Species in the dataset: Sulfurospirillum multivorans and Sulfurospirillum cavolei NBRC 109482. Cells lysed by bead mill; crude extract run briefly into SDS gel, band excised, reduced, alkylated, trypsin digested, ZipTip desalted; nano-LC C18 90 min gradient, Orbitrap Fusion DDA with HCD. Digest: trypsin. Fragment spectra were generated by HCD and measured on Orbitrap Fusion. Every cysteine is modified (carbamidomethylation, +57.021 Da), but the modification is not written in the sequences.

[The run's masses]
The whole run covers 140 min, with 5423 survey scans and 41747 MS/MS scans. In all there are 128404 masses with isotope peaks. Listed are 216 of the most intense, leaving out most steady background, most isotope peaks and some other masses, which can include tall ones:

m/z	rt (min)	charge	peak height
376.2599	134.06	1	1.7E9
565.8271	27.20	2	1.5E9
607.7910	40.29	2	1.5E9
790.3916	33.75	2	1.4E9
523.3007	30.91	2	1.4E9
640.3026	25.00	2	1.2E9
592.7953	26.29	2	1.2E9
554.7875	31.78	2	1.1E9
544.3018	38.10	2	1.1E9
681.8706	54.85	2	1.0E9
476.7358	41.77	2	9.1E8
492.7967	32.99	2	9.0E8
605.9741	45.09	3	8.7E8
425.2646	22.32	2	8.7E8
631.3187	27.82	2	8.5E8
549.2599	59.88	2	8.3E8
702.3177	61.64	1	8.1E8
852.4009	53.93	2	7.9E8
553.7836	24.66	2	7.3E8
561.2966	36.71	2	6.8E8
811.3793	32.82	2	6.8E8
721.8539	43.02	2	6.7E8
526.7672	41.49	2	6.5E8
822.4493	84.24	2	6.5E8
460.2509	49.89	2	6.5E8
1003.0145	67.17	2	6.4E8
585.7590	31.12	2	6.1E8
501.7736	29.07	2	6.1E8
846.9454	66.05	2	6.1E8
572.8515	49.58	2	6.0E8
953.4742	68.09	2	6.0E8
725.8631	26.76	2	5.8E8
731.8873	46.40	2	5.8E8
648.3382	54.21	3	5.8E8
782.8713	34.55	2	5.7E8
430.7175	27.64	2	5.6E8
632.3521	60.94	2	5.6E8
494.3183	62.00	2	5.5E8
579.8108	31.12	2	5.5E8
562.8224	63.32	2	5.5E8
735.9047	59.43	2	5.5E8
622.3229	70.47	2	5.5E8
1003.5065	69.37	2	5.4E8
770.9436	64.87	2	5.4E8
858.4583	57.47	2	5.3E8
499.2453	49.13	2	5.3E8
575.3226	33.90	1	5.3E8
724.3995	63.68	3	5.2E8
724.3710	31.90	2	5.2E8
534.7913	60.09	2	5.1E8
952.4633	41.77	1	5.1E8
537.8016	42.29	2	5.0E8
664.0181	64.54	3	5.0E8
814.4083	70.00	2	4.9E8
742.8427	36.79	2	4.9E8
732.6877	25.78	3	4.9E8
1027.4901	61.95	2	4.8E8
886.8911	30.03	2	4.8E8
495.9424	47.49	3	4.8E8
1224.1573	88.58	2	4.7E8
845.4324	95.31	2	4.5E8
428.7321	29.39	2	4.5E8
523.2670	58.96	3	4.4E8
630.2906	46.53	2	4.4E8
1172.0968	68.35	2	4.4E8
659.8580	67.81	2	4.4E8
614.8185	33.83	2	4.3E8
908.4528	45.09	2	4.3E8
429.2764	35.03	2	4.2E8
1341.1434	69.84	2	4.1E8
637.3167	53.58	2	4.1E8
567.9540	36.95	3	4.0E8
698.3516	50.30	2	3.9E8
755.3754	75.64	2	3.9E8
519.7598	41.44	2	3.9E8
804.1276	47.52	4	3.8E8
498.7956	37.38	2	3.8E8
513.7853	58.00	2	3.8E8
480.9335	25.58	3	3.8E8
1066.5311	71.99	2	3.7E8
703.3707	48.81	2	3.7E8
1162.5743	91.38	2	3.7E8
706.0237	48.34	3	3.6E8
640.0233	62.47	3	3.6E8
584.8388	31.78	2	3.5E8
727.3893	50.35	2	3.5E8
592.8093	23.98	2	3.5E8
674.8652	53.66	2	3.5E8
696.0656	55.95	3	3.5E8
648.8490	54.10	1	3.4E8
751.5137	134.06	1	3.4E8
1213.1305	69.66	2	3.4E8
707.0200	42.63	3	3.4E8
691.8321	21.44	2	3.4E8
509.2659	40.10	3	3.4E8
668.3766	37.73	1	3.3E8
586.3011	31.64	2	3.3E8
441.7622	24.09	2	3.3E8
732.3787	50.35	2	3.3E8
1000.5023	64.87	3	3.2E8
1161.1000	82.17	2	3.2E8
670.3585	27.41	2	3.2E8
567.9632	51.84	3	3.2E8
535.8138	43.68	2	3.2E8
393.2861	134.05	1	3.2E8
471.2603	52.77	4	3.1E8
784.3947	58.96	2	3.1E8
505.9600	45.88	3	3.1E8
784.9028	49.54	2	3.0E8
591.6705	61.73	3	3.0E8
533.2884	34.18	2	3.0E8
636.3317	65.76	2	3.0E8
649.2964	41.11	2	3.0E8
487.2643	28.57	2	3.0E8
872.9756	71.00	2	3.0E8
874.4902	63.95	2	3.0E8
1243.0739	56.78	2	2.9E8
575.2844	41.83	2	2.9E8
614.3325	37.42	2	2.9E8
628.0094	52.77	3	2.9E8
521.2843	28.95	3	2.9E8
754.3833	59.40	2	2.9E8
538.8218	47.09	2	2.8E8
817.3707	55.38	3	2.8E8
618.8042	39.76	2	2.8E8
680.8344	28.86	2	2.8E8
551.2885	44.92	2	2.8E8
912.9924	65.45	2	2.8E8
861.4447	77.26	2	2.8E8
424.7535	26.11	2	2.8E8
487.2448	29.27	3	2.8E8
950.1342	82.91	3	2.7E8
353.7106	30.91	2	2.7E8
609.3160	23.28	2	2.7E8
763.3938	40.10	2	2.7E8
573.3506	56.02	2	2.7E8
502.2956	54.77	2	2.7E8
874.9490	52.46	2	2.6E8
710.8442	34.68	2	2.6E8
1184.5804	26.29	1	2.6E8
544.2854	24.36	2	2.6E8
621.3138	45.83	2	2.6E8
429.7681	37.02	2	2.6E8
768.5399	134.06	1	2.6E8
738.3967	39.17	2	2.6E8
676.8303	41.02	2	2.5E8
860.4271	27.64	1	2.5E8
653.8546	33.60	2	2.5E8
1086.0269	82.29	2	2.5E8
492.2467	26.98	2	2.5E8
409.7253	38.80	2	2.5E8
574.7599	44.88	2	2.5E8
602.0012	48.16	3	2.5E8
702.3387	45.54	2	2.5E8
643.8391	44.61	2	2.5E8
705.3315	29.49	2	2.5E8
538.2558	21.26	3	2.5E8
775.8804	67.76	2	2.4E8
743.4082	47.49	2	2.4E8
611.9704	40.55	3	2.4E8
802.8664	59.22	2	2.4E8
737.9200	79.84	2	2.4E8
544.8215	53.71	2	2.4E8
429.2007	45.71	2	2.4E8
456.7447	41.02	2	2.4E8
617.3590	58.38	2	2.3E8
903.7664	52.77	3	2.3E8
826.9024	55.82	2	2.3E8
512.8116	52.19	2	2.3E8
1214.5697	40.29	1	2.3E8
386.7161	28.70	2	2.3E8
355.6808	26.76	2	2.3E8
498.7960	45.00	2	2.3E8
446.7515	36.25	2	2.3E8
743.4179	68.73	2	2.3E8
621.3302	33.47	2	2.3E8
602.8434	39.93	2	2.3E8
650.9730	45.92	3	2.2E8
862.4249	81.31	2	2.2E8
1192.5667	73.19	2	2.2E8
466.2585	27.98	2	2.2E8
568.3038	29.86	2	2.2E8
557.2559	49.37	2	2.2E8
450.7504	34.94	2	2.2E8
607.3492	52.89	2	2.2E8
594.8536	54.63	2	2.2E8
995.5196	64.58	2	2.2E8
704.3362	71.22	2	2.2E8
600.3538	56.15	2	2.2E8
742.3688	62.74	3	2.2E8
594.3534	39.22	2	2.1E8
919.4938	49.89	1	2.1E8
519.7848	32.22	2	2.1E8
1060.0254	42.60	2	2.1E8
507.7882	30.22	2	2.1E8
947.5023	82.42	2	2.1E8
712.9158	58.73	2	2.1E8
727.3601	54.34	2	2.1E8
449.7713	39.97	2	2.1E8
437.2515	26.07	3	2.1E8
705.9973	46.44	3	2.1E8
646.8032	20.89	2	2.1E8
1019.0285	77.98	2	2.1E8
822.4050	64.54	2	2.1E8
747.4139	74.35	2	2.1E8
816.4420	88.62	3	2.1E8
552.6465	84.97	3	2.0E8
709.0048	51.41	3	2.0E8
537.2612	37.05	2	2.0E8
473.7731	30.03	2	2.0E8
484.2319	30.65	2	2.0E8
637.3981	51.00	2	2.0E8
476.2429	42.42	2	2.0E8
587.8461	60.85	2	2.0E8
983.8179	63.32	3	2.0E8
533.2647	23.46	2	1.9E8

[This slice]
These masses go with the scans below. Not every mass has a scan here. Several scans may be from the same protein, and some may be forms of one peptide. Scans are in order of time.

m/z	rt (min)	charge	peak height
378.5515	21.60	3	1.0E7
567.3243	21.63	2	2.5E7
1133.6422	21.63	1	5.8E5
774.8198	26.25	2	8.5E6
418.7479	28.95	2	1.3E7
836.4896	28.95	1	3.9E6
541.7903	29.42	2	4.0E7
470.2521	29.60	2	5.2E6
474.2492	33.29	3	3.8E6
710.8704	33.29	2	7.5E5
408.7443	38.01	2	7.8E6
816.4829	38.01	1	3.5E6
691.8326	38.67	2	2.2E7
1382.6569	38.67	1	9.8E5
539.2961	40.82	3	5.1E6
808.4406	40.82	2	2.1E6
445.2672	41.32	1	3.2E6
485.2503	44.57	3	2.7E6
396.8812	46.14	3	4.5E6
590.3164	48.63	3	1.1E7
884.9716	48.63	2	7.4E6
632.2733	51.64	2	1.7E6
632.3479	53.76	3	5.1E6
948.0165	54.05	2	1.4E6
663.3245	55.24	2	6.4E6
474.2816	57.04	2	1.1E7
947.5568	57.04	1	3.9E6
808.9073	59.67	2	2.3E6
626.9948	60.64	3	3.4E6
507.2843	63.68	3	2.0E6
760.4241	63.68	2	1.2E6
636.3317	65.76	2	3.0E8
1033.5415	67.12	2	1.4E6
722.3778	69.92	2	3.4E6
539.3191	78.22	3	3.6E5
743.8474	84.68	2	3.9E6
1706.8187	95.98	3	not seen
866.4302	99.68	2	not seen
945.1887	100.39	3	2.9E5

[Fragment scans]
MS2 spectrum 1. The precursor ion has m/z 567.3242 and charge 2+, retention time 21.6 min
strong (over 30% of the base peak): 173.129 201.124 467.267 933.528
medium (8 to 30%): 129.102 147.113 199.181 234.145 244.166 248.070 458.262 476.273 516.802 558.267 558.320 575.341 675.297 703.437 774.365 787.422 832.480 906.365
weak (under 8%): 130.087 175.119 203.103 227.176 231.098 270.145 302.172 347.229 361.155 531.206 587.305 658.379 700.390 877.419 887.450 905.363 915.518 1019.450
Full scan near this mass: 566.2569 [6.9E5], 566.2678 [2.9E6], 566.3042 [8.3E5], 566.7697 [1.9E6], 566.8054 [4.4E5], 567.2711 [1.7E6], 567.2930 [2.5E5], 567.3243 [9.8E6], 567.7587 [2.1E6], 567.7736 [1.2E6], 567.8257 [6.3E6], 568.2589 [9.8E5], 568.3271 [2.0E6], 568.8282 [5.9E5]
Putative peptide: TVTEKVELSK (secure, 99%)
From: Large ribosomal subunit protein bL33 (rpmG, A0AA86AJM7)
Peak labels: 147.11: y1 +K; 234.15: y2 +S; 347.23: y3 +L; 476.27: y4 +E; 575.34: y5 +V; 703.44: y6 +K; 832.48: y7 +E; 933.53: y8 +T; 467.27: y8^2+; 516.80: y9^2+ +V; 201.12: b2 +TV; 302.17: b3 +T; 658.38: b6 +EKV; 787.42: b7 +E; 129.10: y1-18; 130.09: y1-17; 458.26: y4-18; 915.52: y8-18; 173.13: a2; 558.32: prec-18^2+; 203.10: int(TE-28); 231.10: int(TE)

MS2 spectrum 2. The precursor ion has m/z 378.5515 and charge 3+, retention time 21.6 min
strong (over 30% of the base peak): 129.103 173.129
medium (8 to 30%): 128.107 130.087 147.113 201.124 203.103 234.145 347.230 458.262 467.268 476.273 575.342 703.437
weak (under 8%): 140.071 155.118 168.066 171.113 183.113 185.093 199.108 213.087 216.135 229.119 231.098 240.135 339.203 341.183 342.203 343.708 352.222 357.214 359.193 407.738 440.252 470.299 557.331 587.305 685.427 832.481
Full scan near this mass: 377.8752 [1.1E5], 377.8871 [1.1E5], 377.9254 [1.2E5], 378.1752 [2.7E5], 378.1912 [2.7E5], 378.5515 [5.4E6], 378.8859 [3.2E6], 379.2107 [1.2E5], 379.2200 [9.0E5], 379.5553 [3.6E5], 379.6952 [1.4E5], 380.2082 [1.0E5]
Same neutral mass as scan 1, in a different charge state and at about the same time. The peaks in common include that scan's y1, y2, y3, y4, y5, y6, y7 and y8^2+.
Putative peptide: TVTEKVELSK (secure, 99%)
From: Large ribosomal subunit protein bL33 (rpmG, A0AA86AJM7)
Peak labels: 147.11: y1 +K; 234.15: y2 +S; 347.23: y3 +L; 476.27: y4 +E; 575.34: y5 +V; 703.44: y6 +K; 352.22: y6^2+; 832.48: y7 +E; 467.27: y8^2+ +T; 201.12: b2 +TV; 129.10: y1-18; 130.09: y1-17; 216.14: y2-18; 458.26: y4-18; 557.33: y5-18; 685.43: y6-18; 343.71: y6-17^2+; 407.74: y7-18^2+; 183.11: b2-18; 173.13: a2; 203.10: int(TE-28); 213.09: int(TE-18); 229.12: int(VE); 231.10: int(TE); 339.20: int(EKV-18); 341.18: int(TEK-18); 342.20: int(VEL); 357.21: int(EKV); 359.19: int(TEK); 470.30: int(KVEL)

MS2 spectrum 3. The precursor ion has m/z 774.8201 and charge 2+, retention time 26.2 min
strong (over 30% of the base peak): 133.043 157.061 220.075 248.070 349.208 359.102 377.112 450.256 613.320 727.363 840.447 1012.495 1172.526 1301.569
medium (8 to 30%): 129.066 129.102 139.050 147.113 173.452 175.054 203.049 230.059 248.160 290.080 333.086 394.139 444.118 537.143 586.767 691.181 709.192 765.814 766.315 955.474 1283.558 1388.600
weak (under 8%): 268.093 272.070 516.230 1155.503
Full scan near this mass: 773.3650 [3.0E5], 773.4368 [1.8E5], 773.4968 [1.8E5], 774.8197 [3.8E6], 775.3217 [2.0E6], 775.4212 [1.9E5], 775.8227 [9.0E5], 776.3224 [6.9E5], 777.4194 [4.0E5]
Putative peptide: CSECGDINYTTTK (secure, 99%)
From: Large ribosomal subunit protein bL33 (rpmG, A0AA86AJM7)
Peak labels: 147.11: y1 +K; 248.16: y2 +T; 349.21: y3 +T; 450.26: y4 +T; 613.32: y5 +Y; 727.36: y6 +N; 840.45: y7 +I; 955.47: y8 +D; 1012.50: y9 +G; 1172.53: y10 +C; 586.77: y10^2+; 1301.57: y11 +E; 1388.60: y12 +S; 248.07: b2 +CS; 377.11: b3 +E; 537.14: b4 +C; 709.19: b6 +GD; 129.10: y1-18; 1155.50: y10-17; 1283.56: y11-18; 230.06: b2-18; 359.10: b3-18; 691.18: b6-18; 133.04: a1; 220.08: a2; 765.81: prec-18^2+; 272.07: int(EC-18); 290.08: int(EC); 333.09: int(CGD); 766.32: prec-18^2+ isotope

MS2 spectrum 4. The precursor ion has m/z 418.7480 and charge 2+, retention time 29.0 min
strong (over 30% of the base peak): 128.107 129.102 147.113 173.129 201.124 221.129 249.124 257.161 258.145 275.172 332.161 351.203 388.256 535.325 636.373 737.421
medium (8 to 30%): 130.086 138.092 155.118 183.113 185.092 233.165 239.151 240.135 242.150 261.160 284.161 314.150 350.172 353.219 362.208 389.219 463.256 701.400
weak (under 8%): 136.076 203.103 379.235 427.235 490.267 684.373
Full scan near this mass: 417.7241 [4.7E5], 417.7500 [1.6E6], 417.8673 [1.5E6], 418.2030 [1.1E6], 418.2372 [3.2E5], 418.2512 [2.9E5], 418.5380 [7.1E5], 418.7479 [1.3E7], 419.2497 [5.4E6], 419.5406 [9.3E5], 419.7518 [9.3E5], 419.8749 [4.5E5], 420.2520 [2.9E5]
Putative peptide: VTTFLQK (secure, 99%)
From: DsbA family protein (SMUL_1903, A0AA86DYF3)
Peak labels: 147.11: y1 +K; 275.17: y2 +Q; 388.26: y3 +L; 535.33: y4 +F; 636.37: y5 +T; 737.42: y6 +T; 201.12: b2 +VT; 129.10: y1-18; 130.09: y1-17; 257.16: y2-18; 258.15: y2-17; 183.11: b2-18; 284.16: b3-18; 173.13: a2; 185.09: int(TT-18); 203.10: int(TT); 221.13: int(TF-28); 233.17: int(FL-28); 242.15: int(LQ); 249.12: int(TF); 261.16: int(FL); 332.16: int(TTF-18); 350.17: int(TTF); 362.21: int(TFL); 389.22: int(FLQ); 463.26: int(TTFL); 490.27: int(TFLQ)

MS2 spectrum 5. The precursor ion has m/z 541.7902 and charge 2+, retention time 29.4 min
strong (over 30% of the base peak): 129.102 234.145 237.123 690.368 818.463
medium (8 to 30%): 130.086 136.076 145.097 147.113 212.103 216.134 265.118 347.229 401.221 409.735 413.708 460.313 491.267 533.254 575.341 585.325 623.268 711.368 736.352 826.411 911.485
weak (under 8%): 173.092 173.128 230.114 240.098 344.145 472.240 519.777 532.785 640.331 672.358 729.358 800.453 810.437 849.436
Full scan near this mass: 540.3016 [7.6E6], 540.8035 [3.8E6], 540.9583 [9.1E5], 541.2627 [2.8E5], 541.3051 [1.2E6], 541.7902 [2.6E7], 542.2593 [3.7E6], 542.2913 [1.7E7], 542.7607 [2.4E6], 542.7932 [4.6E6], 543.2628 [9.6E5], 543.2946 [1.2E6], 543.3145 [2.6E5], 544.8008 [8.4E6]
Putative peptide: KDDYSITIK (uncertain, 60%)
From: Aldehyde dehydrogenase (SMUL_0213, A0AA86AIW5), if the peptide is right
Peak labels: 147.11: y1 +K; 129.10: y1-18; 130.09: y1-17; 216.13: a2; 532.79: prec-18^2+; 136.08: Imm-Y
Likely interfering peptide: TATVATFTSGK/2 at m/z 542.29, with 173.09: b2; 640.33: y6; 711.37: y7; 810.44: y8; 911.49: y9

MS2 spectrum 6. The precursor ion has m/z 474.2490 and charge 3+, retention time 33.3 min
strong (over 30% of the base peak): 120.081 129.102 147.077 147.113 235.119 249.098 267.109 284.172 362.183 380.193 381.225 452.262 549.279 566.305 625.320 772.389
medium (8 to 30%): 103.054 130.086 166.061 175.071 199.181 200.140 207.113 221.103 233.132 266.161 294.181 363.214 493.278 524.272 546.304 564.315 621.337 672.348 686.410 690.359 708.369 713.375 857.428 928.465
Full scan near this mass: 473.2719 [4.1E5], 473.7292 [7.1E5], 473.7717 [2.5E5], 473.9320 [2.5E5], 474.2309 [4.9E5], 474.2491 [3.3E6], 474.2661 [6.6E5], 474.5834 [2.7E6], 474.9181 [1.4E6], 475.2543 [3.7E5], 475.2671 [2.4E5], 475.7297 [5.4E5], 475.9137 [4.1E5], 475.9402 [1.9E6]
Putative peptide: EHLLAGSFNAPHK (secure, 99%)
From: DsbA family protein (SMUL_1903, A0AA86DYF3)
Peak labels: 147.11: y1 +K; 284.17: y2 +H; 381.23: y3 +P; 452.26: y4 +A; 566.31: y5 +N; 713.38: y6 +F; 857.43: y8 +GS; 928.47: y9 +A; 267.11: b2 +EH; 380.19: b3 +L; 493.28: b4 +L; 564.32: b5 +A; 621.34: b6 +G; 708.37: b7 +S; 129.10: y1-18; 130.09: y1-17; 266.16: y2-18; 363.21: y3-18; 549.28: y5-17; 249.10: b2-18; 362.18: b3-18; 546.30: b5-18; 690.36: b7-18; 235.12: int(PH); 120.08: Imm-F

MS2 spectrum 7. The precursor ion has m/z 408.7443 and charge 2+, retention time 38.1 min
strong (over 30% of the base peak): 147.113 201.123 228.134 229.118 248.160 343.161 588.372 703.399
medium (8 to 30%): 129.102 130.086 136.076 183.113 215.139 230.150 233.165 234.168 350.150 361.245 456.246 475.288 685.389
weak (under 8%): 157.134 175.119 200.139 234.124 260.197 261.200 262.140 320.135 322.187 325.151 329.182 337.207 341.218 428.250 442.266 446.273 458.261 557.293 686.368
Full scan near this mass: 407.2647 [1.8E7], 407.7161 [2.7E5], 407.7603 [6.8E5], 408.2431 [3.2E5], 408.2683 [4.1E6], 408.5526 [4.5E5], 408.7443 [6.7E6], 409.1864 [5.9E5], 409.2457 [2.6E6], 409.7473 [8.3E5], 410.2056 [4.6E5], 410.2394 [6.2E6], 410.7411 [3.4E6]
Putative peptide: IDLNLTK (secure, 99%)
From: DsbA family protein (SMUL_1903, A0AA86DYF3)
Peak labels: 147.11: y1 +K; 248.16: y2 +T; 361.25: y3 +L; 475.29: y4 +N; 588.37: y5 +L; 703.40: y6 +D; 229.12: b2 +ID; 456.25: b4 +LN; 129.10: y1-18; 130.09: y1-17; 230.15: y2-18; 458.26: y4-17; 685.39: y6-18; 686.37: y6-17; 201.12: a2; 428.25: a4; 200.14: int(LN-28); 215.14: int(LT); 228.13: int(LN); 329.18: int(NLT); 341.22: int(LNL); 343.16: int(DLN); 442.27: int(LNLT)

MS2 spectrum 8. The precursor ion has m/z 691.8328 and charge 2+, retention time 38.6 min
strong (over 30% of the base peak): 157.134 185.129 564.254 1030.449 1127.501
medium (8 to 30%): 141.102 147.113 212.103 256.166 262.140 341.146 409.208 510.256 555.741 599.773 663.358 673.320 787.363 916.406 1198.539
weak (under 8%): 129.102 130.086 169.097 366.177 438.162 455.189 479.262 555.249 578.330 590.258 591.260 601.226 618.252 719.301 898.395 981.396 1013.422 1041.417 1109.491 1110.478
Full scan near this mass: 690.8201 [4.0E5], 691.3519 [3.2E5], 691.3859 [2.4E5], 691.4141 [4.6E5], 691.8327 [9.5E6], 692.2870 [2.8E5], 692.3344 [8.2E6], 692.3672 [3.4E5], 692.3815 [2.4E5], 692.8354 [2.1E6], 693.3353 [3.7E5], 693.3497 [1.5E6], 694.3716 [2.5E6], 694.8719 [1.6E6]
Putative peptide: AIAPNENYTFDK (secure, 99%)
From: DsbA family protein (SMUL_1903, A0AA86DYF3)
Peak labels: 147.11: y1 +K; 262.14: y2 +D; 409.21: y3 +F; 510.26: y4 +T; 673.32: y5 +Y; 787.36: y6 +N; 916.41: y7 +E; 1030.45: y8 +N; 1127.50: y9 +P; 564.25: y9^2+; 1198.54: y10 +A; 599.77: y10^2+; 185.13: b2 +AI; 256.17: b3 +A; 129.10: y1-18; 130.09: y1-17; 898.40: y7-18; 1013.42: y8-17; 1109.49: y9-18; 1110.48: y9-17; 555.25: y9-18^2+; 555.74: y9-17^2+; 591.26: y10-17^2+; 157.13: a2; 141.10: int(AP-28); 169.10: int(AP); 212.10: int(PN); 341.15: int(PNE); 455.19: int(PNEN); 618.25: int(PNENY); 719.30: int(PNENYT)

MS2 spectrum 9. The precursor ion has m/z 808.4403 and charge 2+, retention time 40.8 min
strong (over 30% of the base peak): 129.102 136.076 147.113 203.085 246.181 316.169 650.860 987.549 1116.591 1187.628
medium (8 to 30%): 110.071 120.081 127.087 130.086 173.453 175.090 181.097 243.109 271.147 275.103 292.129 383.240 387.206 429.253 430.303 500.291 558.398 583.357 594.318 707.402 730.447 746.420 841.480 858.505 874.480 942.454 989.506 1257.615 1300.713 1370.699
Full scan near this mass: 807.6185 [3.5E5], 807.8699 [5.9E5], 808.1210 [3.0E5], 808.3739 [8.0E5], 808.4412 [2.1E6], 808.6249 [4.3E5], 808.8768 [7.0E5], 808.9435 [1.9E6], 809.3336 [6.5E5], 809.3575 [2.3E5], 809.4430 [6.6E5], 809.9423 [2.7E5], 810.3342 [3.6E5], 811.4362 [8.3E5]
Putative peptide: AMLLAEEQGDKAIVK (secure, 99%)
From: DsbA family protein (SMUL_1903, A0AA86DYF3)
Peak labels: 147.11: y1 +K; 246.18: y2 +V; 430.30: y4 +AI; 558.40: y5 +K; 730.45: y7 +GD; 858.51: y8 +Q; 987.55: y9 +E; 1116.59: y10 +E; 1187.63: y11 +A; 594.32: y11^2+; 1300.71: y12 +L; 650.86: y12^2+; 707.40: y13^2+ +L; 203.09: b2 +AM; 316.17: b3 +L; 429.25: b4 +L; 500.29: b5 +A; 1257.62: b12; 1370.70: b13 +I; 129.10: y1-18; 130.09: y1-17; 841.48: y8-17; 175.09: a2

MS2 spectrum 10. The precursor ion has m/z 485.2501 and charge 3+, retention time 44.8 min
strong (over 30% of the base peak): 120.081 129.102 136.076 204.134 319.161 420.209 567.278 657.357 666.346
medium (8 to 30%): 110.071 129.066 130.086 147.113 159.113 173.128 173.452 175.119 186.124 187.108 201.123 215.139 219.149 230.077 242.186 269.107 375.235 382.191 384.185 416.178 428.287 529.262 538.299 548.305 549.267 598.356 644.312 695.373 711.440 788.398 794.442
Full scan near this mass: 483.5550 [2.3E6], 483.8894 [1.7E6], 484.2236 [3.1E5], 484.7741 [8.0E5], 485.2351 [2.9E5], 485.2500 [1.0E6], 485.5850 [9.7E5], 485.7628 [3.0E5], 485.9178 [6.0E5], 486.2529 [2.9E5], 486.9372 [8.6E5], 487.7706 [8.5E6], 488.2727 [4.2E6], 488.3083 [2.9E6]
Putative peptide: KLSVNDMVFTDGK (secure, 99%)
From: DsbA family protein (SMUL_1903, A0AA86DYF3)
Peak labels: 147.11: y1 +K; 204.13: y2 +G; 319.16: y3 +D; 420.21: y4 +T; 567.28: y5 +F; 666.35: y6 +V; 242.19: b2 +KL; 428.29: b4 +SV; 657.36: b6 +ND; 788.40: b7 +M; 129.10: y1-18; 130.09: y1-17; 186.12: y2-18; 187.11: y2-17; 549.27: y5-18; 173.13: int(LS-28); 201.12: int(LS); 230.08: int(ND); 416.18: int(SVND); 120.08: Imm-F

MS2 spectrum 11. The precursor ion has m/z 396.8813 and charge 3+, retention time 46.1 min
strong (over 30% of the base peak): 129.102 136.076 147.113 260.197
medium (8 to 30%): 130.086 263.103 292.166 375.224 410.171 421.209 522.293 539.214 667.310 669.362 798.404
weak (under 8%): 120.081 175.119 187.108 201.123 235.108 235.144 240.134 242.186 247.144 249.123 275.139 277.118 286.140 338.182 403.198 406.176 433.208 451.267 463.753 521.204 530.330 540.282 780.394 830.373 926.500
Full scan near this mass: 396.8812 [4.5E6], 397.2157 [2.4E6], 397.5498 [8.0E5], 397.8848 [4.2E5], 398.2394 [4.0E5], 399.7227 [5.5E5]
Putative peptide: VYKEFFDIK (secure, 99%)
From: DsbA family protein (SMUL_1903, A0AA86DYF3)
Peak labels: 147.11: y1 +K; 260.20: y2 +I; 375.22: y3 +D; 522.29: y4 +F; 669.36: y5 +F; 798.40: y6 +E; 926.50: y7 +K; 463.75: y7^2+; 129.10: y1-18; 130.09: y1-17; 242.19: y2-18; 780.39: y6-18; 235.14: a2; 235.11: int(FD-28); 249.12: int(EF-28); 263.10: int(FD); 277.12: int(EF); 292.17: int(YK); 403.20: int(YKE-18); 410.17: int(FFD); 421.21: int(YKE); 539.21: int(EFFD); 120.08: Imm-F; 136.08: Imm-Y

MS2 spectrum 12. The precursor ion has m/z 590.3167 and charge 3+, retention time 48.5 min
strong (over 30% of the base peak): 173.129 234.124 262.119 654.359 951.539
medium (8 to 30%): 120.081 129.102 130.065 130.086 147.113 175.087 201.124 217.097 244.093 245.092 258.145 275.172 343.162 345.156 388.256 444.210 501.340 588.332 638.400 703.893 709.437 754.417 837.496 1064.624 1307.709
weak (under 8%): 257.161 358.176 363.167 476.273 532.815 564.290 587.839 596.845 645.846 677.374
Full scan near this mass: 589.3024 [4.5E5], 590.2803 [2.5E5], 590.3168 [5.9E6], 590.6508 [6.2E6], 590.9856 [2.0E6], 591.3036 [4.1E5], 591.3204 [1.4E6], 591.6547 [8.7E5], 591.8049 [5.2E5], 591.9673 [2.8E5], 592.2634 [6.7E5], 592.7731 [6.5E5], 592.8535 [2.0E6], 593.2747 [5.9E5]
Putative peptide: NFTVDQINQAHILQK (secure, 99%)
From: DsbA family protein (SMUL_1903, A0AA86DYF3)
Peak labels: 147.11: y1 +K; 275.17: y2 +Q; 388.26: y3 +L; 501.34: y4 +I; 638.40: y5 +H; 709.44: y6 +A; 837.50: y7 +Q; 951.54: y8 +N; 476.27: y8^2+; 1064.62: y9 +I; 532.82: y9^2+; 596.85: y10^2+ +Q; 1307.71: y11 +D; 654.36: y11^2+; 703.89: y12^2+ +V; 754.42: y13^2+ +T; 262.12: b2 +NF; 363.17: b3 +T; 129.10: y1-18; 130.09: y1-17; 257.16: y2-18; 258.15: y2-17; 588.33: y10-17^2+; 645.85: y11-17^2+; 245.09: b2-17; 345.16: b3-18; 234.12: a2; 173.13: int(TV-28); 201.12: int(TV); 244.09: int(DQ); 343.16: int(VDQ); 444.21: int(TVDQ); 120.08: Imm-F

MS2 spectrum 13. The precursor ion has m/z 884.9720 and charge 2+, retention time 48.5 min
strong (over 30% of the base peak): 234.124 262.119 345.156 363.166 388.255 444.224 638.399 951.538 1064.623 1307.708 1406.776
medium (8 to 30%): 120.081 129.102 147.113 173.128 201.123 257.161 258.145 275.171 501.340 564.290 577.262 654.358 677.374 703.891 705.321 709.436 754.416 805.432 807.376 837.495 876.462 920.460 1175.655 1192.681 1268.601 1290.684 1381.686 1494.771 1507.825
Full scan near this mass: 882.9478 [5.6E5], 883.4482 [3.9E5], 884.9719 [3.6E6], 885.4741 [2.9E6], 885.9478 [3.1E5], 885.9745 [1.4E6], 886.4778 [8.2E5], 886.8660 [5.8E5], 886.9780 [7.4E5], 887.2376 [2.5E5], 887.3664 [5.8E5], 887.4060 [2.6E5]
The same neutral mass as scan 12, at another charge and at about the same time. Shared peaks include that scan's y6, y7, y8, y9, y11, y11^2+, y12^2+ and y13^2+.
Putative peptide: NFTVDQINQAHILQK (secure, 99%)
From: DsbA family protein (SMUL_1903, A0AA86DYF3)
Peak labels: 147.11: y1 +K; 275.17: y2 +Q; 388.26: y3 +L; 501.34: y4 +I; 638.40: y5 +H; 709.44: y6 +A; 837.50: y7 +Q; 951.54: y8 +N; 1064.62: y9 +I; 1192.68: y10 +Q; 1307.71: y11 +D; 654.36: y11^2+; 1406.78: y12 +V; 703.89: y12^2+; 1507.83: y13 +T; 754.42: y13^2+; 262.12: b2 +NF; 363.17: b3 +T; 577.26: b5 +VD; 705.32: b6 +Q; 1268.60: b11; 1381.69: b12 +I; 1494.77: b13 +L; 129.10: y1-18; 257.16: y2-18; 258.15: y2-17; 1175.66: y10-17; 1290.68: y11-17; 345.16: b3-18; 444.22: b4-18; 234.12: a2; 876.46: prec-17^2+; 173.13: int(TV-28); 201.12: int(TV); 120.08: Imm-F

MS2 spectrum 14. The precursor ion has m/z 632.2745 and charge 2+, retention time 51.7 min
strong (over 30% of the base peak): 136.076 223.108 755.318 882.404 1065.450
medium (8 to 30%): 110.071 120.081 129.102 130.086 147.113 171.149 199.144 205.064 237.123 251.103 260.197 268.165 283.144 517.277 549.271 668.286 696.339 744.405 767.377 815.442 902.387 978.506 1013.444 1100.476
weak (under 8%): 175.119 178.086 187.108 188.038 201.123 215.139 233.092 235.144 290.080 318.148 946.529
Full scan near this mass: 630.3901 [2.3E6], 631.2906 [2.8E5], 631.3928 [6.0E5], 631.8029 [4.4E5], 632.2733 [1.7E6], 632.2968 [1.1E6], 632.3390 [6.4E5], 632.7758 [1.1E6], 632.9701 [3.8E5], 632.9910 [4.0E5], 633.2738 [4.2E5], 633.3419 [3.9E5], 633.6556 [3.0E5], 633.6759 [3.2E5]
Putative peptide: YSMDAFCEIK (secure, 99%)
From: Aldehyde dehydrogenase (SMUL_0213, A0AA86AIW5)
Peak labels: 147.11: y1 +K; 260.20: y2 +I; 549.27: y4 +CE; 696.34: y5 +F; 767.38: y6 +A; 882.40: y7 +D; 1013.44: y8 +M; 1100.48: y9 +S; 251.10: b2 +YS; 129.10: y1-18; 130.09: y1-17; 233.09: b2-18; 223.11: a2; 290.08: int(CE); 120.08: Imm-F; 136.08: Imm-Y

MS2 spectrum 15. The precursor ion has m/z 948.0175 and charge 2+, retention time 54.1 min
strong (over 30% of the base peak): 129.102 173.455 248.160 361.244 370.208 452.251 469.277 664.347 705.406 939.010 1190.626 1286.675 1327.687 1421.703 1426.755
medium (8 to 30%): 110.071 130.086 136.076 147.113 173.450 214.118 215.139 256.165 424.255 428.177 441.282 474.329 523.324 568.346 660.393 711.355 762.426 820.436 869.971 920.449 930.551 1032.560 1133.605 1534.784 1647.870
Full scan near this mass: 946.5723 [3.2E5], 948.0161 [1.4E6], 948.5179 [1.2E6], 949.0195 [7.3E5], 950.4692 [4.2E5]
Putative peptide: GVVNVVHGTGESVGEILTK (secure, 99%)
From: Aldehyde dehydrogenase (SMUL_0213, A0AA86AIW5)
Peak labels: 147.11: y1 +K; 248.16: y2 +T; 361.24: y3 +L; 474.33: y4 +I; 660.39: y6 +GE; 1032.56: y10; 1133.61: y11 +T; 1190.63: y12 +G; 1327.69: y13 +H; 664.35: y13^2+; 1426.76: y14 +V; 820.44: y16^2+ +NV; 869.97: y17^2+ +V; 256.17: b3 +GVV; 370.21: b4 +N; 469.28: b5 +V; 568.35: b6 +V; 705.41: b7 +H; 762.43: b8 +G; 1421.70: b15; 711.36: b15^2+; 1534.78: b16 +I; 1647.87: b17 +L; 130.09: y1-17; 452.25: b5-17; 129.10: a2; 441.28: a5; 939.01: prec-18^2+; 214.12: int(VN); 215.14: int(LT); 110.07: Imm-H

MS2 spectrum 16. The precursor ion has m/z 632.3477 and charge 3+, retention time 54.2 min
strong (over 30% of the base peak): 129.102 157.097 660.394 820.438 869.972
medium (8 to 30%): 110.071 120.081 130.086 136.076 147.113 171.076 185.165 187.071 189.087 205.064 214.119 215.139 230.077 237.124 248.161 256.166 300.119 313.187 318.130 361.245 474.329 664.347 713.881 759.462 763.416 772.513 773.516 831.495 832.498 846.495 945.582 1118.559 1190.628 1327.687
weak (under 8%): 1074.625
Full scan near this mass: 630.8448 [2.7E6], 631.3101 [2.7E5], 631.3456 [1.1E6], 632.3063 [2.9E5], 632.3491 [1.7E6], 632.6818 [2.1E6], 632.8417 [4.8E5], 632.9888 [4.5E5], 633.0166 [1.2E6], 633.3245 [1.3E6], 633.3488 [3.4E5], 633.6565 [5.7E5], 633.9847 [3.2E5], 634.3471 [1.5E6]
The same neutral mass as scan 15, in a different charge state and at about the same time. The peaks in common include that scan's y3, y4, y6, y12, y13, y13^2+, y16^2+ and y17^2+.
Putative peptide: GVVNVVHGTGESVGEILTK (secure, 99%)
From: Aldehyde dehydrogenase (SMUL_0213, A0AA86AIW5)
Peak labels: 147.11: y1 +K; 248.16: y2 +T; 361.25: y3 +L; 474.33: y4 +I; 660.39: y6 +GE; 759.46: y7 +V; 846.50: y8 +S; 1190.63: y12; 1327.69: y13 +H; 664.35: y13^2+; 713.88: y14^2+ +V; 763.42: y15^2+ +V; 820.44: y16^2+ +N; 869.97: y17^2+ +V; 157.10: b2 +GV; 256.17: b3 +V; 130.09: y1-17; 1118.56: b12-18; 129.10: a2; 187.07: int(GE); 214.12: int(VN); 215.14: int(LT); 313.19: int(VVN); 110.07: Imm-H

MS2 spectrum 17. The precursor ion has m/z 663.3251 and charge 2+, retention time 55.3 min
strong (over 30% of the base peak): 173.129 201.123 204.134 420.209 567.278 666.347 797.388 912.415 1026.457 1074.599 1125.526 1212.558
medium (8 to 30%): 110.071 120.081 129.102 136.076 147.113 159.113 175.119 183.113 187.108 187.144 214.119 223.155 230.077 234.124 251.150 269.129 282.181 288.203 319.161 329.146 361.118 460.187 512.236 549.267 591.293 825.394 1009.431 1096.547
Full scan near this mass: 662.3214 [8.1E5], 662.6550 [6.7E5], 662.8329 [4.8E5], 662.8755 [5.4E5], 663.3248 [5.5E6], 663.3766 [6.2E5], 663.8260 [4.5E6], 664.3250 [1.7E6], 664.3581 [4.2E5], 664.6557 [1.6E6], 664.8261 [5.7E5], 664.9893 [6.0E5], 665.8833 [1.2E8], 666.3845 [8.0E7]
Against scan 10, the neutral mass is about 128.09 Da lighter. The peaks in common include scan 10's y1, y2, y3, y4, y5 and y6.
Putative peptide: LSVNDMVFTDGK (secure, 99%)
From: DsbA family protein (SMUL_1903, A0AA86DYF3)
Peak labels: 147.11: y1 +K; 204.13: y2 +G; 319.16: y3 +D; 420.21: y4 +T; 567.28: y5 +F; 666.35: y6 +V; 797.39: y7 +M; 912.42: y8 +D; 1026.46: y9 +N; 1125.53: y10 +V; 1212.56: y11 +S; 201.12: b2 +LS; 129.10: y1-18; 187.11: y2-17; 549.27: y5-18; 1009.43: y9-17; 183.11: b2-18; 282.18: b3-18; 512.24: b5-17; 173.13: a2; 214.12: int(VN); 230.08: int(ND); 329.15: int(VND); 361.12: int(NDM); 460.19: int(VNDM); 120.08: Imm-F

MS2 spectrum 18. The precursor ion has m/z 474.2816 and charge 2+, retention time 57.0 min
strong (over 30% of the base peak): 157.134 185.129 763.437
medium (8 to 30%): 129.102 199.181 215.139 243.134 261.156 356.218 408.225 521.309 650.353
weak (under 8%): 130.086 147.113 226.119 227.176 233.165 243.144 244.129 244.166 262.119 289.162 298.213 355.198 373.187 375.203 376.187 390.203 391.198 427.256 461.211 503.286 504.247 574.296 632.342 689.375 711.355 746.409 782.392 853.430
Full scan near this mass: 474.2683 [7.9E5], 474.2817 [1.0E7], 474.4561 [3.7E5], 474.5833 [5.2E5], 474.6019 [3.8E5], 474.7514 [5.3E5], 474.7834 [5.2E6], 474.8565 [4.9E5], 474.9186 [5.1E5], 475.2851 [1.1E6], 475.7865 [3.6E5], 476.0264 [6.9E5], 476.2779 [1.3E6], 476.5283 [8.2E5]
Putative peptide: AILELFNK (secure, 99%)
From: DsbA family protein (SMUL_1903, A0AA86DYF3)
Peak labels: 147.11: y1 +K; 261.16: y2 +N; 408.23: y3 +F; 521.31: y4 +L; 650.35: y5 +E; 763.44: y6 +L; 185.13: b2 +AI; 298.21: b3 +L; 427.26: b4 +E; 129.10: y1-18; 130.09: y1-17; 243.14: y2-18; 244.13: y2-17; 391.20: y3-17; 632.34: y5-18; 746.41: y6-17; 157.13: a2; 199.18: int(IL-28); 215.14: int(LE-28); 227.18: int(IL); 243.13: int(LE); 262.12: int(FN); 356.22: int(ILE); 375.20: int(LFN); 390.20: int(ELF); 503.29: int(LELF); 504.25: int(ELFN)

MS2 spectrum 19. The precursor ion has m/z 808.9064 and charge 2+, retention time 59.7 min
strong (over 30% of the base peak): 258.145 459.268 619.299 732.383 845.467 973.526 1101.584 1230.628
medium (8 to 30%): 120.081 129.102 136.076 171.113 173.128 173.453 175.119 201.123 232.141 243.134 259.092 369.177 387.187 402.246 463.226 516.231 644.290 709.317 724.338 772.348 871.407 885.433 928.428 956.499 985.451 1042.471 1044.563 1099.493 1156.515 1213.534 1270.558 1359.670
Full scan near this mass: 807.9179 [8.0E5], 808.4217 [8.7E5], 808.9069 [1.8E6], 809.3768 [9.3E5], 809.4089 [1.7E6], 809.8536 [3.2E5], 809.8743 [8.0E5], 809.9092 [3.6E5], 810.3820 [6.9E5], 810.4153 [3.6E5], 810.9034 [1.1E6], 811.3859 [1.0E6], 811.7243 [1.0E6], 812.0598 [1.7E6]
Putative peptide: SGIEEGAQLLCGGLGR (secure, 99%)
From: Aldehyde dehydrogenase (SMUL_0213, A0AA86AIW5)
Peak labels: 175.12: y1 +R; 232.14: y2 +G; 402.25: y4 +GL; 459.27: y5 +G; 619.30: y6 +C; 732.38: y7 +L; 845.47: y8 +L; 973.53: y9 +Q; 1044.56: y10 +A; 1101.58: y11 +G; 1230.63: y12 +E; 1359.67: y13 +E; 258.15: b3 +SGI; 387.19: b4 +E; 516.23: b5 +E; 644.29: b7 +GA; 772.35: b8 +Q; 885.43: b9 +L; 956.50: y9-17; 369.18: b4-18; 171.11: int(GI); 243.13: int(IE); 259.09: int(EE)
Likely interfering peptide: SIFGGGGGGGFGGFSSGGR/2 at m/z 809.37, with 201.12: b2; 463.23: y5; 724.34: y8; 871.41: y9; 928.43: y10; 985.45: y11; 1042.47: y12; 1099.49: y13; 1156.52: y14; 1213.53: y15; 1270.56: y16

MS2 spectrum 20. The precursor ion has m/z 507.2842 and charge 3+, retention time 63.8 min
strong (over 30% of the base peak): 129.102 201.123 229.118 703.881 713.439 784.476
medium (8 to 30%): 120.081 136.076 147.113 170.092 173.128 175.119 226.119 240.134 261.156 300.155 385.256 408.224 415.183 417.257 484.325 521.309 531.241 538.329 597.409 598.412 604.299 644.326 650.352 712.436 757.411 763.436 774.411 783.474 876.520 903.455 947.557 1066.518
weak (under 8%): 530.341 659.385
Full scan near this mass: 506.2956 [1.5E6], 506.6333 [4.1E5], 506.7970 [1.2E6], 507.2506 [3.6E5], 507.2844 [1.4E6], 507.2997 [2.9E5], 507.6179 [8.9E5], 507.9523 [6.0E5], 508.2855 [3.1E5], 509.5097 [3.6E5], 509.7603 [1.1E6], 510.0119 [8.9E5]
Relative to scan 18, the neutral mass is about 572.28 Da heavier. The peaks in common include that scan's y1, y2, y3, y4, y5 and y6. Shifted by that mass: scan 18's b2 to 757.41 (b7 here).
Putative peptide: ISDEKAILELFNK (secure, 99%)
From: DsbA family protein (SMUL_1903, A0AA86DYF3)
Peak labels: 147.11: y1 +K; 261.16: y2 +N; 408.22: y3 +F; 521.31: y4 +L; 650.35: y5 +E; 763.44: y6 +L; 876.52: y7 +I; 947.56: y8 +A; 538.33: y9^2+ +K; 703.88: y12^2+ +SDE; 201.12: b2 +IS; 644.33: b6; 757.41: b7 +I; 129.10: y1-18; 173.13: a2; 120.08: Imm-F

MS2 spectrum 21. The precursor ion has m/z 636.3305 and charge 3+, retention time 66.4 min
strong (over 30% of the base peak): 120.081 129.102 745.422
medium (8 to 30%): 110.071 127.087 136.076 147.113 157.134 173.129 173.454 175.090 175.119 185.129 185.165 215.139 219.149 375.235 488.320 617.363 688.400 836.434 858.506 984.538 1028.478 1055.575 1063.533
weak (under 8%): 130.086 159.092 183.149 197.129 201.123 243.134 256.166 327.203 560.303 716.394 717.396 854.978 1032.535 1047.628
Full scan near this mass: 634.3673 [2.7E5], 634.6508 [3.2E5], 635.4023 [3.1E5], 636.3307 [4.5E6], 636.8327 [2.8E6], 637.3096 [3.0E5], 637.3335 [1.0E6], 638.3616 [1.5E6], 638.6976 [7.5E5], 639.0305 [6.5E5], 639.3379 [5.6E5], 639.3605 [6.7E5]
Putative peptide: none found

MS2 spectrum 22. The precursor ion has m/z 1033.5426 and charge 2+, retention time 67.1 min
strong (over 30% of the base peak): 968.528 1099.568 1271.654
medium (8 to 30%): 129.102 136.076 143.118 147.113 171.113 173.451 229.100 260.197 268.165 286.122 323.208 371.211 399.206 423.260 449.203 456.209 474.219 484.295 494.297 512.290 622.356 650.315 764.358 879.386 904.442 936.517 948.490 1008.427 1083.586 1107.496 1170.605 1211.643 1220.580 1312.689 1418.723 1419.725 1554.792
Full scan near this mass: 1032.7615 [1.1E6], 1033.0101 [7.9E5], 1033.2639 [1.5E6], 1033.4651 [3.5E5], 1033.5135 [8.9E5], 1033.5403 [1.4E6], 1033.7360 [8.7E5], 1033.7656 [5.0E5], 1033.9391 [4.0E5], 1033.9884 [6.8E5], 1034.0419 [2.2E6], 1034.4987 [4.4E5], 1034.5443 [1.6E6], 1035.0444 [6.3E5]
Putative peptide: IGPMINQTQFNTVQAYIK (secure, 99%)
From: Aldehyde dehydrogenase (SMUL_0213, A0AA86AIW5)
Peak labels: 147.11: y1 +K; 260.20: y2 +I; 423.26: y3 +Y; 494.30: y4 +A; 622.36: y5 +Q; 936.52: y8 +NTV; 1083.59: y9 +F; 1211.64: y10 +Q; 1312.69: y11 +T; 1554.79: y13 +NQ; 948.49: y16^2+ +PMI; 171.11: b2 +IG; 268.17: b3 +P; 399.21: b4 +M; 512.29: b5 +I; 129.10: y1-18; 143.12: a2; 371.21: a4; 484.30: a5; 286.12: int(GPM); 136.08: Imm-Y

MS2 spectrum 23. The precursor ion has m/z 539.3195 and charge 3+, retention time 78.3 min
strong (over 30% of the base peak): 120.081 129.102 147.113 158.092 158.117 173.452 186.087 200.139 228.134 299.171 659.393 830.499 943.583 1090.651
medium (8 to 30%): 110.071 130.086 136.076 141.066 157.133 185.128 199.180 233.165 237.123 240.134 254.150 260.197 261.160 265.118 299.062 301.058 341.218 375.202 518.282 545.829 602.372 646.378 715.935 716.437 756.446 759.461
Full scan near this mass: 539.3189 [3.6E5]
Putative peptide: NAINLFLAIKEELK (secure, 99%)
From: Aldehyde dehydrogenase (SMUL_0213, A0AA86AIW5)
Peak labels: 147.11: y1 +K; 260.20: y2 +L; 518.28: y4 +EE; 646.38: y5 +K; 759.46: y6 +I; 830.50: y7 +A; 943.58: y8 +L; 1090.65: y9 +F; 545.83: y9^2+; 602.37: y10^2+ +L; 659.39: y11^2+ +N; 715.94: y12^2+ +I; 186.09: b2 +NA; 299.17: b3 +I; 129.10: y1-18; 130.09: y1-17; 158.09: a2; 157.13: int(AI-28); 185.13: int(AI); 200.14: int(IN-28); 228.13: int(IN); 233.17: int(LF-28); 261.16: int(LF); 341.22: int(INL); 375.20: int(NLF); 120.08: Imm-F; 716.44: y12^2+ isotope

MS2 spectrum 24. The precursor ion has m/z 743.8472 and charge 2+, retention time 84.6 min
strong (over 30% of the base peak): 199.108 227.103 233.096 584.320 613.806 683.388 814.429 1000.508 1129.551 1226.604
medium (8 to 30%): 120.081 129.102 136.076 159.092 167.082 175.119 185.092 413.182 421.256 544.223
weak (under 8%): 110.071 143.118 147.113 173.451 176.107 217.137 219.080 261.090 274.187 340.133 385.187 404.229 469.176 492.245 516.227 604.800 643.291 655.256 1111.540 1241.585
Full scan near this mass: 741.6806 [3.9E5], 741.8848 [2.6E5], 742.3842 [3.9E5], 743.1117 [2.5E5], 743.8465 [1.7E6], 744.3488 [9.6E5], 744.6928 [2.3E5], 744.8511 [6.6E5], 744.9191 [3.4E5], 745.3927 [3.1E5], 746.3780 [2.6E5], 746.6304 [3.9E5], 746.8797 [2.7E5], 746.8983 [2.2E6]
Putative peptide: EMPEWMVYFVR (secure, 99%)
From: DsbA family protein (SMUL_1903, A0AA86DYF3)
Peak labels: 175.12: y1 +R; 274.19: y2 +V; 421.26: y3 +F; 584.32: y4 +Y; 683.39: y5 +V; 814.43: y6 +M; 1000.51: y7 +W; 1129.55: y8 +E; 1226.60: y9 +P; 613.81: y9^2+; 261.09: b2 +EM; 404.23: y3-17; 492.25: y7-17^2+; 1111.54: y8-18; 604.80: y9-18^2+; 340.13: b3-18; 469.18: b4-18; 655.26: b5-18; 233.10: a2; 199.11: int(PE-28); 227.10: int(PE); 413.18: int(PEW); 544.22: int(MPEW); 643.29: int(PEWMV); 120.08: Imm-F; 136.08: Imm-Y; 159.09: Imm-W

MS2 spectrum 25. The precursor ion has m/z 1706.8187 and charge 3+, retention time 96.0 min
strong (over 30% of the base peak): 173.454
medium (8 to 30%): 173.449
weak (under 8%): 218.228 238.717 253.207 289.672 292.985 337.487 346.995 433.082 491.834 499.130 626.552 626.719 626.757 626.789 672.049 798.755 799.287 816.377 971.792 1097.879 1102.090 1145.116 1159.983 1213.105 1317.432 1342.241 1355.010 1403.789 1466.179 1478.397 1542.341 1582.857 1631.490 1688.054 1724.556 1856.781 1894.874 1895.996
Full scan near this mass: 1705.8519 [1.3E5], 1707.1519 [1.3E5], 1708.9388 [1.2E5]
Putative peptide: unidentified

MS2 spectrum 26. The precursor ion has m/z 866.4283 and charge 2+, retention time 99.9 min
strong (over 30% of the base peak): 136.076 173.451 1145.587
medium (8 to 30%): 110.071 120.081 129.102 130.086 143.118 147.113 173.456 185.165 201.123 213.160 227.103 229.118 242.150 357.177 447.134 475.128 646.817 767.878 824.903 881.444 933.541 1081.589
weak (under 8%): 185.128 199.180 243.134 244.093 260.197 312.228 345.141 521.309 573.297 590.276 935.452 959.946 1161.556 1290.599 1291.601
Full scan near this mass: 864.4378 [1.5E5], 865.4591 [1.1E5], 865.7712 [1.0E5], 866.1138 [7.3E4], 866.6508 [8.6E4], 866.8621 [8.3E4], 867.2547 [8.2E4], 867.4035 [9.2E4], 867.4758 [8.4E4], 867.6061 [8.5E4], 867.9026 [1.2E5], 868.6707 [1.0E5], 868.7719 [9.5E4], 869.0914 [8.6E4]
Putative peptide: KRCDVFHVEEDGLK (uncertain, 55%)
From: Uncharacterized protein (CFH80_08480, A0A2D3W9H0), if the peptide is right
Peak labels: 147.11: y1 +K; 260.20: y2 +L; 129.10: y1-18; 130.09: y1-17; 110.07: Imm-H; 120.08: Imm-F

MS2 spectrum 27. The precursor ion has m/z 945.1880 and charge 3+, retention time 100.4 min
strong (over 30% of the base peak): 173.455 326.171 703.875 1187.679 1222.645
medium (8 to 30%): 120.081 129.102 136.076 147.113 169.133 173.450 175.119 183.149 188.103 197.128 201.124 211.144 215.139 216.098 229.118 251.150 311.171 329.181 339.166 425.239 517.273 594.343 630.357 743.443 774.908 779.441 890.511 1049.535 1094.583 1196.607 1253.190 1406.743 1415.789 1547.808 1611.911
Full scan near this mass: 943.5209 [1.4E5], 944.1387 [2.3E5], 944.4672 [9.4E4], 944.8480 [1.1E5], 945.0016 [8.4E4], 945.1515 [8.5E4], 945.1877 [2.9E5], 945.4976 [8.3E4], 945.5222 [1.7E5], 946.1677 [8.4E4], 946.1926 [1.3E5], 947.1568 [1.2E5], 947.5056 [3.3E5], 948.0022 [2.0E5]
Putative peptide: NTLDSILSHIQPVEVPSLFLINIDR (secure, 99%)
From: GGDEF/EAL domain containing response regulator receiver (SMUL_1212, A0AA86DZ74)
Peak labels: 175.12: y1 +R; 517.27: y4 +NID; 630.36: y5 +I; 743.44: y6 +L; 890.51: y7 +F; 1187.68: y10 +PSL; 594.34: y10^2+; 1415.79: y12 +EV; 1611.91: y14 +PV; 1253.19: y22^2+; 216.10: b2 +NT; 329.18: b3 +L; 1094.58: b10; 1222.65: b11 +Q; 1547.81: b14 +PVE; 311.17: b3-18; 188.10: a2; 169.13: int(PV-28); 197.13: int(PV); 201.12: int(SI); 215.14: int(TL); 229.12: int(LD); 251.15: int(HI); 326.17: int(PVE); 425.24: int(PVEV); 120.08: Imm-F

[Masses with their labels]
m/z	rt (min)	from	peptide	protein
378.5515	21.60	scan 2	TVTEKVELSK	rpmG
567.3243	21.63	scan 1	TVTEKVELSK	rpmG
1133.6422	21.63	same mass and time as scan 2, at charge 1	TVTEKVELSK	rpmG
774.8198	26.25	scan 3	CSECGDINYTTTK	rpmG
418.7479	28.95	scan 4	VTTFLQK	DsbA family protein (A0AA86DYF3)
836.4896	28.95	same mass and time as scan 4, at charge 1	VTTFLQK	DsbA family protein (A0AA86DYF3)
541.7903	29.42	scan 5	KDDYSITIK (uncertain)	Aldehyde dehydrogenase (A0AA86AIW5), if the peptide is right
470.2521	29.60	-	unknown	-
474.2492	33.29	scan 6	EHLLAGSFNAPHK	DsbA family protein (A0AA86DYF3)
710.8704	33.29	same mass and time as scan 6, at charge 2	EHLLAGSFNAPHK	DsbA family protein (A0AA86DYF3)
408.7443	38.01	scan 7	IDLNLTK	DsbA family protein (A0AA86DYF3)
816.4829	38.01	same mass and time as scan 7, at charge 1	IDLNLTK	DsbA family protein (A0AA86DYF3)
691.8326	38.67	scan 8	AIAPNENYTFDK	DsbA family protein (A0AA86DYF3)
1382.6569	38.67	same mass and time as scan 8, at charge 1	AIAPNENYTFDK	DsbA family protein (A0AA86DYF3)
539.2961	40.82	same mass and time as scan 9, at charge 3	AMLLAEEQGDKAIVK	DsbA family protein (A0AA86DYF3)
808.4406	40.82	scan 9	AMLLAEEQGDKAIVK	DsbA family protein (A0AA86DYF3)
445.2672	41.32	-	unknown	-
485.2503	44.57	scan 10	KLSVNDMVFTDGK	DsbA family protein (A0AA86DYF3)
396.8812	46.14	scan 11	VYKEFFDIK	DsbA family protein (A0AA86DYF3)
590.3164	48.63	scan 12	NFTVDQINQAHILQK	DsbA family protein (A0AA86DYF3)
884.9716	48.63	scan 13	NFTVDQINQAHILQK	DsbA family protein (A0AA86DYF3)
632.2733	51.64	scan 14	YSMDAFCEIK	Aldehyde dehydrogenase (A0AA86AIW5)
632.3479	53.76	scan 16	GVVNVVHGTGESVGEILTK	Aldehyde dehydrogenase (A0AA86AIW5)
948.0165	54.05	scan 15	GVVNVVHGTGESVGEILTK	Aldehyde dehydrogenase (A0AA86AIW5)
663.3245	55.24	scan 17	LSVNDMVFTDGK	DsbA family protein (A0AA86DYF3)
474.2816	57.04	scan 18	AILELFNK	DsbA family protein (A0AA86DYF3)
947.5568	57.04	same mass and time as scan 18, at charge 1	AILELFNK	DsbA family protein (A0AA86DYF3)
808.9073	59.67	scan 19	SGIEEGAQLLCGGLGR	Aldehyde dehydrogenase (A0AA86AIW5)
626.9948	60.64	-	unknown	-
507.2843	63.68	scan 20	ISDEKAILELFNK	DsbA family protein (A0AA86DYF3)
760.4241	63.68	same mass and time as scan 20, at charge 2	ISDEKAILELFNK	DsbA family protein (A0AA86DYF3)
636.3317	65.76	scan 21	unknown	-
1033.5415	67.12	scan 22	IGPMINQTQFNTVQAYIK	Aldehyde dehydrogenase (A0AA86AIW5)
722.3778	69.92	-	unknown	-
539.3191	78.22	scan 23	NAINLFLAIKEELK	Aldehyde dehydrogenase (A0AA86AIW5)
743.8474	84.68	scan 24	EMPEWMVYFVR	DsbA family protein (A0AA86DYF3)
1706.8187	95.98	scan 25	unknown	-
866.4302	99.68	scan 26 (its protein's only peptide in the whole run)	KRCDVFHVEEDGLK (uncertain)	Uncharacterized protein (A0A2D3W9H0), if the peptide is right (rests on one peptide)
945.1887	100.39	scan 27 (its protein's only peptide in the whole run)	NTLDSILSHIQPVEVPSLFLINIDR	GGDEF/EAL domain containing response regulator receiver (A0AA86DZ74) (rests on one peptide)

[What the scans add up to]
- Scans 1, 2 and 3: 2 peptides of Large ribosomal subunit protein bL33 (rpmG, A0AA86AJM7). These scans cover residues 9-21 and 25-34 of its 52 residues.
- Scans 4, 6, 7, 8, 9, 10, 11, 12, 13, 17, 18, 20 and 24: 12 peptides of DsbA family protein (SMUL_1903, A0AA86DYF3). These scans cover residues 29-47, 58-75, 80-92, 123-135, 186-200, 202-223 and 228-242 of its 282 residues.
- Scans 14, 15, 16, 19, 22 and 23: 5 peptides of Aldehyde dehydrogenase (SMUL_0213, A0AA86AIW5). These scans cover residues 105-118, 193-211, 317-350 and 459-468 of its 472 residues. Scan 5 may belong here too.